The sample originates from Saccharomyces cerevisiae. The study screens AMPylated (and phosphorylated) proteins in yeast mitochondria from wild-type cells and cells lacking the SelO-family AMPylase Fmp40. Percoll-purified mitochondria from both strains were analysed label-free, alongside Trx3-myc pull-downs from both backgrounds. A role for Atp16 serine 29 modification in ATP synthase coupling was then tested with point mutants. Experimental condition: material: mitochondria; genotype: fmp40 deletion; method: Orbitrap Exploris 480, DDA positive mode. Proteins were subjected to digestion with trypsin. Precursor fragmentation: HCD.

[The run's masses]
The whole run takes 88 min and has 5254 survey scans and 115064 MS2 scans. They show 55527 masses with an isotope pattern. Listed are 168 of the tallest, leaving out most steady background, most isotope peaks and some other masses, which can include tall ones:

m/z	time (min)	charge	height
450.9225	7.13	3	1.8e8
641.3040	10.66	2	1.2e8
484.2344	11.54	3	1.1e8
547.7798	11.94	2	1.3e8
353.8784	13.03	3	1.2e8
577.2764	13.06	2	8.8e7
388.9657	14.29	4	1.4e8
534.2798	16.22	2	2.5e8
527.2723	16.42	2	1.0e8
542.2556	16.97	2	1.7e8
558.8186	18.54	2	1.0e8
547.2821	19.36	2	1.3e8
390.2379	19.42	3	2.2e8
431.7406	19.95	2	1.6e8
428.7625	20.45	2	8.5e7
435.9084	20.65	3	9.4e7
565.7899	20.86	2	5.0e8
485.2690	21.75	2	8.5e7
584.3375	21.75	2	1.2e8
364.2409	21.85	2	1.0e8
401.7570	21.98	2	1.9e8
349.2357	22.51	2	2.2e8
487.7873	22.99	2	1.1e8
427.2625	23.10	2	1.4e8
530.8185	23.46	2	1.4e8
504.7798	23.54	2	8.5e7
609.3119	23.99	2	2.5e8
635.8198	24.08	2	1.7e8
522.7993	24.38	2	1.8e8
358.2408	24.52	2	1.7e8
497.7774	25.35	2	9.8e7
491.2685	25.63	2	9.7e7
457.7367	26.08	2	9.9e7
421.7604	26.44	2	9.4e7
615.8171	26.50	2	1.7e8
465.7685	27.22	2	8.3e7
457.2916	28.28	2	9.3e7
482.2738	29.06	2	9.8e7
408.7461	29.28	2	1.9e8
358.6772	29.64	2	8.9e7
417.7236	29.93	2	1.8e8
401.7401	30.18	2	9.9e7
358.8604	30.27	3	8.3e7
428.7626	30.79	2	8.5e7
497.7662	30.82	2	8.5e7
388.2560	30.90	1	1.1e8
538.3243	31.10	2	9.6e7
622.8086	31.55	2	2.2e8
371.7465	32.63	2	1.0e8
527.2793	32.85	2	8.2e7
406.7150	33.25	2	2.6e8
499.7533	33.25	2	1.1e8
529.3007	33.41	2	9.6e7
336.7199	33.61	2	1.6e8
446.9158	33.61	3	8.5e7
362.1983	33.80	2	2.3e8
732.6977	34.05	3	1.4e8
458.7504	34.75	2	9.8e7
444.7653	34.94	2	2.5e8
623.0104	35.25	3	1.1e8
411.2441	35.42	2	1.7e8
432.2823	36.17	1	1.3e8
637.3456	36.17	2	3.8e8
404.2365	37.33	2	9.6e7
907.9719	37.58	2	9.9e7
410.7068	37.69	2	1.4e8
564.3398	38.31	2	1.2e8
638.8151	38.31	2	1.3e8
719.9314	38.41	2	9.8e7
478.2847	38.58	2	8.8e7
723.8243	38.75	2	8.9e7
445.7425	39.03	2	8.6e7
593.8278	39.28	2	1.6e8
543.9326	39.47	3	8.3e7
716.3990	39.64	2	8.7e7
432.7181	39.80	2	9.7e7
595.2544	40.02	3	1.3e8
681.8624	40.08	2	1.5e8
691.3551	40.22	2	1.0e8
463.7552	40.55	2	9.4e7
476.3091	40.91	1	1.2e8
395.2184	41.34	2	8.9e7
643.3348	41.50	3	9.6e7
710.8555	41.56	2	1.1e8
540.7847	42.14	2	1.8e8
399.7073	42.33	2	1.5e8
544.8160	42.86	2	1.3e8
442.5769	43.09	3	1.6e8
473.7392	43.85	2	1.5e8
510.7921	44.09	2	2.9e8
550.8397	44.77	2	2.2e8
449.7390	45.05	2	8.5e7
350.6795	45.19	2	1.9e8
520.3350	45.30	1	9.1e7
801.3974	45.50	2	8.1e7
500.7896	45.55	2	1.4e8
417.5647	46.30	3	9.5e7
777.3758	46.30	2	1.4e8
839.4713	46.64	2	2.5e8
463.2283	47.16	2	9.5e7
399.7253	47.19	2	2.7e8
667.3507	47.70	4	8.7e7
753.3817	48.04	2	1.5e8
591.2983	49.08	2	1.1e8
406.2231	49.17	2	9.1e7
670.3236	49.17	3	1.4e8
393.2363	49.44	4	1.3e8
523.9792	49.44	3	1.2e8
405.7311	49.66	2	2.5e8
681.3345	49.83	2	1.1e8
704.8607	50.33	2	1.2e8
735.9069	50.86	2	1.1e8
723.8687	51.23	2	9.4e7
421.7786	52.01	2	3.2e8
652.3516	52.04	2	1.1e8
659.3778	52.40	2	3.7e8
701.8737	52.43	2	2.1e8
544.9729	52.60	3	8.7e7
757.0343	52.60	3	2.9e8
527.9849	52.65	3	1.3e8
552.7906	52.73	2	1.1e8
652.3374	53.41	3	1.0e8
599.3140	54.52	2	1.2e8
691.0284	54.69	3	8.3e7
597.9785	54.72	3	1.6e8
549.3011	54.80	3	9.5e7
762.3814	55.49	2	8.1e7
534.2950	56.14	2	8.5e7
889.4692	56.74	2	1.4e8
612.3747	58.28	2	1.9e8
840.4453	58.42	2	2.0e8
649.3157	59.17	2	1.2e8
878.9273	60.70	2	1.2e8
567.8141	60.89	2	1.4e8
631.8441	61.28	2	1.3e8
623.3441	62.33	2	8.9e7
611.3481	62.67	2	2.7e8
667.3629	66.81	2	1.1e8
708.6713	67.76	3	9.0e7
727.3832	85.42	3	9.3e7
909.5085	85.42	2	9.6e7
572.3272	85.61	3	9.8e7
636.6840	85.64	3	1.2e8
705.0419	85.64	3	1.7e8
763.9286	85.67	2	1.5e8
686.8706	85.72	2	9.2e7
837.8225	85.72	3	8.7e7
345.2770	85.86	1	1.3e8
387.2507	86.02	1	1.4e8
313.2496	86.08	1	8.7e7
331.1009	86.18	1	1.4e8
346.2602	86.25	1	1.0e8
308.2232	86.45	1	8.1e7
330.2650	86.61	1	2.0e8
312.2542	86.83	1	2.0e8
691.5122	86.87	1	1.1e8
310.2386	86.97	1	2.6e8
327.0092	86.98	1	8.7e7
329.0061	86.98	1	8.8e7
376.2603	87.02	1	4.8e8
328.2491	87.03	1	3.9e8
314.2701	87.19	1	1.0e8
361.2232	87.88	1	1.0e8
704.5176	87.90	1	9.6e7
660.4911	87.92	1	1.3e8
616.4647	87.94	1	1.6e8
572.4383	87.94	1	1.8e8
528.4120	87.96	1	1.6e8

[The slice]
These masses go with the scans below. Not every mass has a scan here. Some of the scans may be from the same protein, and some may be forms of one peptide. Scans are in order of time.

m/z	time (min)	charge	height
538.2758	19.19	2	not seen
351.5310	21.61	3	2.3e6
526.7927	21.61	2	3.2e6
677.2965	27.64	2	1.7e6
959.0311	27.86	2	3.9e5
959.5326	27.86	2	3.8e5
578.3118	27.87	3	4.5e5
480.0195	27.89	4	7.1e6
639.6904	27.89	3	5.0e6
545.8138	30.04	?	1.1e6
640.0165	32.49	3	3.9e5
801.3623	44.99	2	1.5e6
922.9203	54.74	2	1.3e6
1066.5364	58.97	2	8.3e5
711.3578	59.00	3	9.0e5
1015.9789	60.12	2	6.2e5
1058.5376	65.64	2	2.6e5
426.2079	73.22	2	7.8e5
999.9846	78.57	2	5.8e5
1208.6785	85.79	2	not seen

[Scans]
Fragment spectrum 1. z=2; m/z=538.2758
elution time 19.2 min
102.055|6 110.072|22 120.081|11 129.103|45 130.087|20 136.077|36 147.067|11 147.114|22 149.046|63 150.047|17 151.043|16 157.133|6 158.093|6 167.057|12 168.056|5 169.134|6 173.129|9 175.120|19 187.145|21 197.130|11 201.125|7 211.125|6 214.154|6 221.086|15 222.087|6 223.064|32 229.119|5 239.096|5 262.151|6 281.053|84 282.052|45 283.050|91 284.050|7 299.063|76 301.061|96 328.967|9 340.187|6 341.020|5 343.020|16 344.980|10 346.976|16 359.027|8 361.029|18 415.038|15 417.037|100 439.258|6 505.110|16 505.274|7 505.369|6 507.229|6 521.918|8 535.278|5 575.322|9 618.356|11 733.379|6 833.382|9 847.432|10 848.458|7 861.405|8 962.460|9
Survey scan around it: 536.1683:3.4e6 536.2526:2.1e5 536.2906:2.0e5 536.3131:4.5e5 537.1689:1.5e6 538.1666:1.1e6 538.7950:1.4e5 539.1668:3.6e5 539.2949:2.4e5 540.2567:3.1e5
Possible identities:
#1 IDNDLSVSGR, probable
Protein: Mitochondrial import receptor subunit TOM40 (TOM40, P23644)
Peak assignments: {"y1": 175.120, "y6": 618.356, "y8": 847.432, "y9": 962.460, "y5": 505.274, "a2": 201.125, "y7": 733.379, "y1-NH3": 158.093, "b2": 229.119}

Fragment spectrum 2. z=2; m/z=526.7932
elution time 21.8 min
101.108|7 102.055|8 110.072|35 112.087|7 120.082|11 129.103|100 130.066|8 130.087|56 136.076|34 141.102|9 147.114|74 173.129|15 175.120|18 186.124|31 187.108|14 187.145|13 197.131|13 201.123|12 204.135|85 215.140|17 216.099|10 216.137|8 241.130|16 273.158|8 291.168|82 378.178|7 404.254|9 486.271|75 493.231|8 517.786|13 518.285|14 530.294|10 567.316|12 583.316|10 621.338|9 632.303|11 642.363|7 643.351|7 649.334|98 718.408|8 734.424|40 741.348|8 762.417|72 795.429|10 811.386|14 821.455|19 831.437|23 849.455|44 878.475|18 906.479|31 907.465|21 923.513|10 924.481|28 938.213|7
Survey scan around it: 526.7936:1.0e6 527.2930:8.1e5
Possible identities:
#1 TRLDYLSGK, confident
Protein: Mitochondrial escape protein 2 (YME2, P32843)
Peak assignments: {"y1-H2O": 129.103, "b5": 649.334, "y2": 204.135, "y3": 291.168, "b4": 486.271, "y1": 147.114, "b6": 762.417, "y1-NH3": 130.087, "b7": 849.455, "a6": 734.424, "immonium Y": 136.076, "y2-H2O": 186.124, "b8": 906.479, "b7-H2O": 831.437, "a7": 821.455, "a8": 878.475, "b2-NH3": 241.130, "int LS-CO": 173.129, "y2-NH3": 187.108, "p-NH3(2+)": 518.285, "p-H2O(2+)": 517.786, "int LS": 201.123, "y5": 567.316, "b5-NH3": 632.303, "y7": 795.429, "y4": 404.254, "a5": 621.338, "y3-H2O": 273.158, "immonium R-NH3": 112.087, "immonium K": 101.108}

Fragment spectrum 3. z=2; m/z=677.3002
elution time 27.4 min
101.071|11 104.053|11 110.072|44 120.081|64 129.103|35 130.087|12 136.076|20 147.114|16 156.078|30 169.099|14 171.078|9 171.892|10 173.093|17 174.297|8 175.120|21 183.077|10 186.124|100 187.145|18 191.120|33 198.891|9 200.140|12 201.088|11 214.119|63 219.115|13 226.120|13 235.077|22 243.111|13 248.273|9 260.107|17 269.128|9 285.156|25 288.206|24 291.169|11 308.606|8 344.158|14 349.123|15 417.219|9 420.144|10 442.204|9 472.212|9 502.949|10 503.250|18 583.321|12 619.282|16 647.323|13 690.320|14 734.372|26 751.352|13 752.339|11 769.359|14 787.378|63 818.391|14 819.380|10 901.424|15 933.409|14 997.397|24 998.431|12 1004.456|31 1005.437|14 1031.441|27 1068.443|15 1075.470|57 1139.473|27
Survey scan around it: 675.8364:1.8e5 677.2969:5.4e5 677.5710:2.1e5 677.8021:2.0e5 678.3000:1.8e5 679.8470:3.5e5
Possible identities:
#1 AFSM[+15.9949]NPAFQTSH, confident
Protein: Mitochondrial import receptor subunit TOM40 (TOM40, P23644)
Peak assignments: {"immonium F": 120.081, "y7": 787.378, "immonium H": 110.072, "a2": 191.120, "y1": 156.078, "y9-NH3": 1031.441, "y5": 619.282, "y8": 901.424, "b8-CH4SO": 818.391, "y7-H2O": 769.359, "y3": 344.158, "y6": 690.320, "y2": 243.111, "b2": 219.115, "immonium Q": 101.071, "immonium M": 104.053, "y4": 472.212, "y8-H2O(2+)": 442.204}

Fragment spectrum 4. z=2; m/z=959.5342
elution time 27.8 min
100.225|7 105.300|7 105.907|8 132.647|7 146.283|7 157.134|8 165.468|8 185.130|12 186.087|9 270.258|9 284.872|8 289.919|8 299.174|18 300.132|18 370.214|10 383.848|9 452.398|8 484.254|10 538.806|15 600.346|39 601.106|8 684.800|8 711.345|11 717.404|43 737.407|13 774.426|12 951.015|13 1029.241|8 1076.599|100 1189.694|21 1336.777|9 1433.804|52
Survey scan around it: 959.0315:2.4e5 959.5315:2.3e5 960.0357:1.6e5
Possible identities:
#1 AINANPFLPNKHPVTQR via the M+1 peak, confident
Protein: Large ribosomal subunit protein mL59 (MRPL25, P23369)
Peak assignments: {"y9": 1076.599, "y12": 1433.804, "y12(2+)": 717.404, "y5": 600.346, "y10": 1189.694, "b3": 299.174, "int NAN": 300.132, "y9(2+)": 538.806, "y6": 737.407, "b2": 185.130, "y13(2+)": 774.426, "b7-NH3": 711.345, "b5": 484.254, "b4": 370.214, "int NA": 186.087, "a2": 157.134}

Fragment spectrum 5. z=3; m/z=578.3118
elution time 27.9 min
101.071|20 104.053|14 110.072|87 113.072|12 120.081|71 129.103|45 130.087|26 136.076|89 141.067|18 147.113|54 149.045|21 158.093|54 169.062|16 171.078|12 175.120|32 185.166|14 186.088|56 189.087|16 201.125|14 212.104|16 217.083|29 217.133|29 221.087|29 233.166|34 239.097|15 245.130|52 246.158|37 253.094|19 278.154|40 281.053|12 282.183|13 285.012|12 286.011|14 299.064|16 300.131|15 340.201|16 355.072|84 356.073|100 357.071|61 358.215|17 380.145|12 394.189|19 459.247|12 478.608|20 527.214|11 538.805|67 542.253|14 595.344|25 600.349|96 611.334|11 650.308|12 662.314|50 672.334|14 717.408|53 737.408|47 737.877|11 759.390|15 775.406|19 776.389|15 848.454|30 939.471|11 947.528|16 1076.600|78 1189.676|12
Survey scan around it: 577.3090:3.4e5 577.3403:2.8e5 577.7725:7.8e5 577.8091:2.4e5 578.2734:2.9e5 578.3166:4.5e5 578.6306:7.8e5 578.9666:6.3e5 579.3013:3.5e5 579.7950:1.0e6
Possible identities:
#1 NANPFLPNKHPVTQR, probable
Protein: Large ribosomal subunit protein mL59 (MRPL25, P23369)
Peak assignments: {"y5": 600.349, "immonium H": 110.072, "y9": 1076.600, "immonium F": 120.081, "y9(2+)": 538.805, "b2": 186.088, "a2": 158.093, "y12(2+)": 717.408, "y6": 737.408, "y1": 175.120, "y10(2+)": 595.344, "y12(3+)": 478.608, "immonium Q": 101.071, "int PFL": 358.215, "b2-NH3": 169.062, "int PNK": 340.201, "b3": 300.131, "y10": 1189.676}

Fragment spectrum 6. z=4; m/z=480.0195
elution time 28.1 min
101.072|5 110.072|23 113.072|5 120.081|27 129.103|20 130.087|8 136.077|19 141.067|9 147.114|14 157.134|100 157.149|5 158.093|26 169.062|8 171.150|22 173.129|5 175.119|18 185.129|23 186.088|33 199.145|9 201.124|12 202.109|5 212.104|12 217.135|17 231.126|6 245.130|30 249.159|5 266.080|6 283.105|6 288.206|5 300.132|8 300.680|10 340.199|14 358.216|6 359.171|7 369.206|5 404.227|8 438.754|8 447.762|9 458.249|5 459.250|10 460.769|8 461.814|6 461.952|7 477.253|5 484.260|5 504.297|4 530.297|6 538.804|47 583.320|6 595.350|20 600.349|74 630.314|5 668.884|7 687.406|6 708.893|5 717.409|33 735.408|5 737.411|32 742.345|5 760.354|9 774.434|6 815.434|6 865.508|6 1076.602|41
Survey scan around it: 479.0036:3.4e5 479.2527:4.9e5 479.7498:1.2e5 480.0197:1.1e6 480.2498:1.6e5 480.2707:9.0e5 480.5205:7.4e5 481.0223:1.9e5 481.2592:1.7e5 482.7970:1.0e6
Relative to scan 5, the neutral mass is about 184.14 Da heavier. Recurring here: scan 5's y1, y5, y6, y9, y9(2+), y10(2+) and y12(2+). Shifted by that mass: that scan's b3 to 484.260 (b5 here).
Possible identities:
#1 AINANPFLPNKHPVTQR, confident
Protein: Large ribosomal subunit protein mL59 (MRPL25, P23369)
Peak assignments: {"a2": 157.134, "y5": 600.349, "y9(2+)": 538.804, "y9": 1076.602, "int NA": 186.088, "y12(2+)": 717.409, "y6": 737.411, "int PF": 245.130, "immonium F": 120.081, "y1-NH3": 158.093, "b2": 185.129, "immonium H": 110.072, "y10(2+)": 595.350, "y1": 175.119, "int PF-CO": 217.135, "int PNK": 340.199, "int NP": 212.104, "int VT": 201.124, "y5(2+)": 300.680, "y3": 404.227, "int NAN": 300.132, "y11(2+)": 668.884, "int NPF": 359.171, "int PFL": 358.216, "y9-NH3(2+)": 530.297, "y5-NH3": 583.320, "y13(2+)": 774.434, "y7": 865.508, "b5": 484.260, "y6(2+)": 369.206, "int VT-CO": 173.129, "immonium Q": 101.072, "y12-NH3(2+)": 708.893}

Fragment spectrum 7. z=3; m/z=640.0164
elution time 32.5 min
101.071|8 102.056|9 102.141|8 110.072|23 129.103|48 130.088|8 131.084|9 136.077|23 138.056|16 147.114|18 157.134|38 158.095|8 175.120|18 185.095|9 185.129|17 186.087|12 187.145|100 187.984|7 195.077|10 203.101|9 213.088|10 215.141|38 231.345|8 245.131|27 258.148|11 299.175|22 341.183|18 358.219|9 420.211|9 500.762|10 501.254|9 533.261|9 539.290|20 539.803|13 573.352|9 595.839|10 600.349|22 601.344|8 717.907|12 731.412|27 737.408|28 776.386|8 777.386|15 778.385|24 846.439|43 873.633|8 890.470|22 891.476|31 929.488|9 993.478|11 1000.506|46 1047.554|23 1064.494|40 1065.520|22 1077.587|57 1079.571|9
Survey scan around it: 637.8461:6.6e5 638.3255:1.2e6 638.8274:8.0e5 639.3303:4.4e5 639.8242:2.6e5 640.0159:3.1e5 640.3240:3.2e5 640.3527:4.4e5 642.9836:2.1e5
Relative to scan 6, this peptide measures about 0.98 Da heavier. Recurring here: scan 6's b2, y1, y5 and y6. Moved by the same mass, divided by the ion's charge: scan 6's y9 to 1077.587, y9(2+) to 539.290, y10(2+) to 595.839, y12(2+) to 717.907.
Possible identities:
#1 AINANPFLPN[+0.9840]KHPVTQR, probable
Protein: Large ribosomal subunit protein mL59 (MRPL25, P23369)
Peak assignments: {"y9": 1077.587, "a2": 157.134, "y6": 737.408, "immonium H": 110.072, "y5": 600.349, "b3": 299.175, "y9(2+)": 539.290, "int PN[+0.9840]K": 341.183, "y1": 175.120, "b2": 185.129, "y12(2+)": 717.907, "y10(2+)": 595.839, "immonium Q": 101.071, "y1-NH3": 158.095}

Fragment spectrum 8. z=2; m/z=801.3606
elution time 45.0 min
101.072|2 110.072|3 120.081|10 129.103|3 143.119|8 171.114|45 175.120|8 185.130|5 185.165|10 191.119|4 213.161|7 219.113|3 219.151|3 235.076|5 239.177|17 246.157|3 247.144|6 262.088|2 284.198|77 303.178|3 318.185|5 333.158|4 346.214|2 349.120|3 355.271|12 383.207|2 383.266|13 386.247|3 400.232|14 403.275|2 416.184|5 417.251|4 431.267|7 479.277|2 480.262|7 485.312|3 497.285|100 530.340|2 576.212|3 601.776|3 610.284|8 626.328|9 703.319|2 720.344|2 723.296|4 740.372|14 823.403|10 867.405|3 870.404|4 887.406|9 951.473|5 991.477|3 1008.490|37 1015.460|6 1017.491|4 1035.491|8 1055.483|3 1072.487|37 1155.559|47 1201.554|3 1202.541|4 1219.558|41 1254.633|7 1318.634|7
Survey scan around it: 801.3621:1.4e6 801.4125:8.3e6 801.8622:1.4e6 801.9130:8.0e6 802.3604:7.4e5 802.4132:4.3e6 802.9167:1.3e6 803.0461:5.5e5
Possible identities:
#1 AFSM[+15.9949]NPAFQTSHTF, possible
Protein: Mitochondrial import receptor subunit TOM40 (TOM40, P23644), if the peptide is right
Peak assignments: {"immonium F": 120.081, "y9": 1035.491, "y9-H2O": 1017.491, "a2": 191.119, "y7": 867.405, "b2": 219.113, "immonium H": 110.072, "y6": 720.344, "immonium Q": 101.072}

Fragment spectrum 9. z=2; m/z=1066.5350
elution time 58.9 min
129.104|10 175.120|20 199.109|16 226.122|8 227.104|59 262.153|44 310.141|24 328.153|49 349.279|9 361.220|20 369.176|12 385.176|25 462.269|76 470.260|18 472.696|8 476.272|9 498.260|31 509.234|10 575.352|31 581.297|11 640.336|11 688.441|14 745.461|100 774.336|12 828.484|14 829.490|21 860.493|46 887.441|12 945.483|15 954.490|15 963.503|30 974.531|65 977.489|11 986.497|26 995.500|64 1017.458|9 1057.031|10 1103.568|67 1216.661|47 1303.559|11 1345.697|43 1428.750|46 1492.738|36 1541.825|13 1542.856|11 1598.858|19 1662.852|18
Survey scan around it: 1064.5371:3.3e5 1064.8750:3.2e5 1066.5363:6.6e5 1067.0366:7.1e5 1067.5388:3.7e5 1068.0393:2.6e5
Possible identities:
#1 AAPETGIM[+15.9949]ELENN[+0.9840]GLITVSR, confident
Protein: Mitochondrial escape protein 2 (YME2, P32843)
Peak assignments: {"y7": 745.461, "y4": 462.269, "y10": 1103.568, "y9": 974.531, "y18(2+)": 995.500, "int PE": 227.104, "int PET": 328.153, "y11": 1216.661, "y8": 860.493, "y2": 262.153, "y12": 1345.697, "y13": 1492.738, "y5": 575.352, "int PETGI": 498.260, "y18-CH4SO(2+)": 963.503, "y18-H2O(2+)": 986.497, "int PETG": 385.176, "int PET-H2O": 310.141, "y1": 175.120, "y3": 361.220, "y15": 1662.852, "int PE-CO": 199.109, "y6": 688.441, "y14-CH4SO": 1541.825, "b4": 369.176, "b7": 640.336, "b6-H2O": 509.234}

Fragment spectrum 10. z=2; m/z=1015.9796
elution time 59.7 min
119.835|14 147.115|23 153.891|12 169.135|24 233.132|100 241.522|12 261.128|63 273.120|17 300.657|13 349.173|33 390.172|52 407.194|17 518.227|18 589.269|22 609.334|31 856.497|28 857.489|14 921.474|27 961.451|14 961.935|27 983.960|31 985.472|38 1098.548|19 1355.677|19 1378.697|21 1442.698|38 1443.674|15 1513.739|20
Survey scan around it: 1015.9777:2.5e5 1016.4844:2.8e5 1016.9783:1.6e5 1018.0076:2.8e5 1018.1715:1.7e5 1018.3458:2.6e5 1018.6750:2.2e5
Possible identities:
#1 M[+15.9949]IEQASEQITQM[+15.9949]FLSDK, confident
Protein: Mitochondrial escape protein 2 (YME2, P32843)
Peak assignments: {"a2": 233.132, "b2": 261.128, "b3": 390.172, "y8": 985.472, "y12": 1442.698, "y3": 349.173, "y5": 609.334, "y8-CH4SO": 921.474, "y1": 147.115, "b5": 589.269, "y12-CH4SO": 1378.697, "y13": 1513.739, "y9": 1098.548, "y11": 1355.677, "b4": 518.227}

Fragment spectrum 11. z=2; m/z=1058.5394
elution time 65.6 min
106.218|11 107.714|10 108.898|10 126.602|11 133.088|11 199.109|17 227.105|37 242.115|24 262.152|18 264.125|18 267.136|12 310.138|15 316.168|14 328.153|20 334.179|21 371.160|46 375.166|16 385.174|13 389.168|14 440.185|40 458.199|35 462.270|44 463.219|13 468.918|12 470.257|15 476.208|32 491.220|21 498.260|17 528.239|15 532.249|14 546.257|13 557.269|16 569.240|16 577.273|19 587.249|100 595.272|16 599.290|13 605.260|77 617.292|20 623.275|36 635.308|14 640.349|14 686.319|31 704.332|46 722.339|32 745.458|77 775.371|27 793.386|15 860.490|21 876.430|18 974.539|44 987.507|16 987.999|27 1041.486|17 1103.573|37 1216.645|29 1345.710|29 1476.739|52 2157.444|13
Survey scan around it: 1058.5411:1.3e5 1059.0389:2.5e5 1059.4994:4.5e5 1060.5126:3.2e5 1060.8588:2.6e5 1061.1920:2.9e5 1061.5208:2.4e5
Relative to scan 9, this peptide measures about 15.99 Da lighter. The peaks in common include that scan's y2, y4, y7, y8, y9, y10, y11 and y12. Moved by the same mass, divided by the ion's charge: that scan's y13 to 1476.739, y18(2+) to 987.507.
Possible identities:
#1 AAPETGIMELENN[+0.9840]GLITVSR, confident
Protein: Mitochondrial escape protein 2 (YME2, P32843)
Peak assignments: {"y7": 745.458, "y13": 1476.739, "y9": 974.539, "y4": 462.270, "y10": 1103.573, "y12": 1345.710, "y11": 1216.645, "y8": 860.490, "int PET": 328.153, "y2": 262.152, "int PETGI": 498.260, "y18(2+)": 987.507, "int PETG": 385.174}

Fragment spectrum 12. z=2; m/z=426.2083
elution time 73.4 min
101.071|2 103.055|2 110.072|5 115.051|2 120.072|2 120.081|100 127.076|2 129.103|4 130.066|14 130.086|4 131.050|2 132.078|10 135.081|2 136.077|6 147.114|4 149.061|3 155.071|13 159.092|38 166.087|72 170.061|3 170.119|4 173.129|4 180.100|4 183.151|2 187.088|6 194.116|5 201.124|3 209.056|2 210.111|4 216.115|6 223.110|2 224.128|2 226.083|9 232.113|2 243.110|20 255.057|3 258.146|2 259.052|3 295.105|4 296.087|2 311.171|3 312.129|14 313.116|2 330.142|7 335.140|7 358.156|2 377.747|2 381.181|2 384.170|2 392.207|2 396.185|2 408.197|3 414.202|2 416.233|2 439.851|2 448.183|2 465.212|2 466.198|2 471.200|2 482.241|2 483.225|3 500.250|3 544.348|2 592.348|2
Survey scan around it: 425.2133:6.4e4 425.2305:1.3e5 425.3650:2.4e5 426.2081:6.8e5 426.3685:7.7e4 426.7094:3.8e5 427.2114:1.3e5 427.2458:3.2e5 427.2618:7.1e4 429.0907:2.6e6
Possible identities:
#1 NQSIGWF, probable
Protein: Large ribosomal subunit protein mL59 (MRPL25, P23369)
Peak assignments: {"immonium F": 120.081, "y1": 166.087, "immonium W": 159.092, "b2": 243.110, "b3-H2O": 312.129, "b2-NH3": 226.083, "b3": 330.142, "int SI-CO": 173.129, "b5": 500.250, "int SI": 201.124, "b5-NH3": 483.225, "immonium Q": 101.071, "int SIG": 258.146, "b5-H2O": 482.241, "b3-NH3": 313.116}

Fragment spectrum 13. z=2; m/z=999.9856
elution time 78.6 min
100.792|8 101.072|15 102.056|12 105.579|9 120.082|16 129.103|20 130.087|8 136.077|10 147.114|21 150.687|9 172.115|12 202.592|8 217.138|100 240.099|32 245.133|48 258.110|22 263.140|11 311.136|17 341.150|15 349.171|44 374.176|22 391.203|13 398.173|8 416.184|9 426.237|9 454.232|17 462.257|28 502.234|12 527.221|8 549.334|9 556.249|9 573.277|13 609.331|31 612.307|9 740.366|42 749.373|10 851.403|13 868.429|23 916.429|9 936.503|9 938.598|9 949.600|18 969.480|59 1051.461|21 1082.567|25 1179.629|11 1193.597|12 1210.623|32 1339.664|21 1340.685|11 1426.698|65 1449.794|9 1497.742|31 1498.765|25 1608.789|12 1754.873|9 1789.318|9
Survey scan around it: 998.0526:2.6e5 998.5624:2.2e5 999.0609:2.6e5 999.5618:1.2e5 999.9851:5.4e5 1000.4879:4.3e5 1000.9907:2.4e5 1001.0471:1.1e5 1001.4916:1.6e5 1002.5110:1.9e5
Compared with scan 10, the neutral mass is about 31.99 Da lighter. Shared peaks include scan 10's y1, y3 and y5.
Possible identities:
#1 MIEQASEQITQMFLSDK, confident
Protein: Mitochondrial escape protein 2 (YME2, P32843)
Peak assignments: {"a2": 217.138, "y12": 1426.698, "y8": 969.480, "b2": 245.133, "y3": 349.171, "y6": 740.366, "int EQ-H2O": 240.099, "y10": 1210.623, "y13": 1497.742, "y5": 609.331, "y4": 462.257, "y9": 1082.567, "y7": 868.429, "b3": 374.176, "int EQ": 258.110, "y11": 1339.664, "y1": 147.114, "y1-H2O": 129.103, "immonium F": 120.082, "immonium Q": 101.072, "b5": 573.277, "y7-NH3": 851.403, "y10-NH3": 1193.597, "b4": 502.234, "immonium E": 102.056, "y14-NH3": 1608.789, "y13(2+)": 749.373, "b5-NH3": 556.249, "y1-NH3": 130.087}

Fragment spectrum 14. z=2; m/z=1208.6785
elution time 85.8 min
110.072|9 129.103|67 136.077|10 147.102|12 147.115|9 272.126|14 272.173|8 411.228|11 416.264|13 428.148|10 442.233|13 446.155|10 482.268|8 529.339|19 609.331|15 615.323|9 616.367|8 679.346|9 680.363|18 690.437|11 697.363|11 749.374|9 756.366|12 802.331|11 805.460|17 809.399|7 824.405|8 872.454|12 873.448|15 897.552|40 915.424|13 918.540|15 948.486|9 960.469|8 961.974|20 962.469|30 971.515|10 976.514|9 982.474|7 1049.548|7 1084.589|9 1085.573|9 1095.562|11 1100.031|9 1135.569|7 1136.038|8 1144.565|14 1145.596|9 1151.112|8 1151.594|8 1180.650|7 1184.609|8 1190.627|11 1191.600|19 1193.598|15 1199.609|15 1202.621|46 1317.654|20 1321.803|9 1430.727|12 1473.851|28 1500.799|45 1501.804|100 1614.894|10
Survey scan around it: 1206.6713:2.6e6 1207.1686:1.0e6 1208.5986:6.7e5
Possible identities:
#1 [+42.0106]-SAPTPLAEASQIPTIPALSPLTAK, probable
Protein: Mitochondrial import receptor subunit TOM40 (TOM40, P23644)
Peak assignments: {"b15-H2O": 1501.804, "y1-H2O": 129.103, "y9": 897.552, "y5": 529.339, "b12-NH3": 1191.600, "b7": 680.363, "b6": 609.331, "int AEA": 272.126, "b12-H2O": 1190.627, "int PLAE": 411.228, "y13": 1321.803, "y1": 147.115, "y6": 616.367, "b8": 809.399}

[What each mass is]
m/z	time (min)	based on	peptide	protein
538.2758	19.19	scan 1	IDNDLSVSGR	TOM40
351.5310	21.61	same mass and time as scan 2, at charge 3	TRLDYLSGK	YME2
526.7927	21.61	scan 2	TRLDYLSGK	YME2
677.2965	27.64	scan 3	AFSM[+15.9949]NPAFQTSH	TOM40
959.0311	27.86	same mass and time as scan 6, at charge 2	AINANPFLPNKHPVTQR	MRPL25
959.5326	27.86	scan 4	AINANPFLPNKHPVTQR via the M+1 peak	MRPL25
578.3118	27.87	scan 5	NANPFLPNKHPVTQR	MRPL25
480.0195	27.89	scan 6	AINANPFLPNKHPVTQR	MRPL25
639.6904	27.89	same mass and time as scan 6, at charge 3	AINANPFLPNKHPVTQR	MRPL25
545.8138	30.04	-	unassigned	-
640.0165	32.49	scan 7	AINANPFLPN[+0.9840]KHPVTQR	MRPL25
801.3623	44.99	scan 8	AFSM[+15.9949]NPAFQTSHTF (only a guess)	TOM40, if the peptide is right
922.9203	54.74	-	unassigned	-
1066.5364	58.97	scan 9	AAPETGIM[+15.9949]ELENN[+0.9840]GLITVSR	YME2
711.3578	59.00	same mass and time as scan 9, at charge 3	AAPETGIM[+15.9949]ELENN[+0.9840]GLITVSR	YME2
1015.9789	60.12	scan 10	M[+15.9949]IEQASEQITQM[+15.9949]FLSDK	YME2
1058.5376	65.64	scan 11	AAPETGIMELENN[+0.9840]GLITVSR	YME2
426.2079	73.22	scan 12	NQSIGWF	MRPL25
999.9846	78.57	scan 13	MIEQASEQITQMFLSDK	YME2
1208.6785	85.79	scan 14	[+42.0106]-SAPTPLAEASQIPTIPALSPLTAK	TOM40

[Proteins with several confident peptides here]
- Scans 1, 3 and 14: 3 peptides of Mitochondrial import receptor subunit TOM40 (TOM40, P23644). These scans cover residues 2-25, 91-102 and 131-140 of its 387 residues. Scan 8 may belong here too.
- Scans 2, 9, 10, 11 and 13: 3 peptides of Mitochondrial escape protein 2 (YME2, P32843). These scans cover residues 683-699, 734-753 and 822-830 of its 850 residues.
- Scans 4, 5, 6, 7 and 12: 3 peptides of Large ribosomal subunit protein mL59 (MRPL25, P23369). These scans cover residues 36-52 and 151-157 of its 157 residues.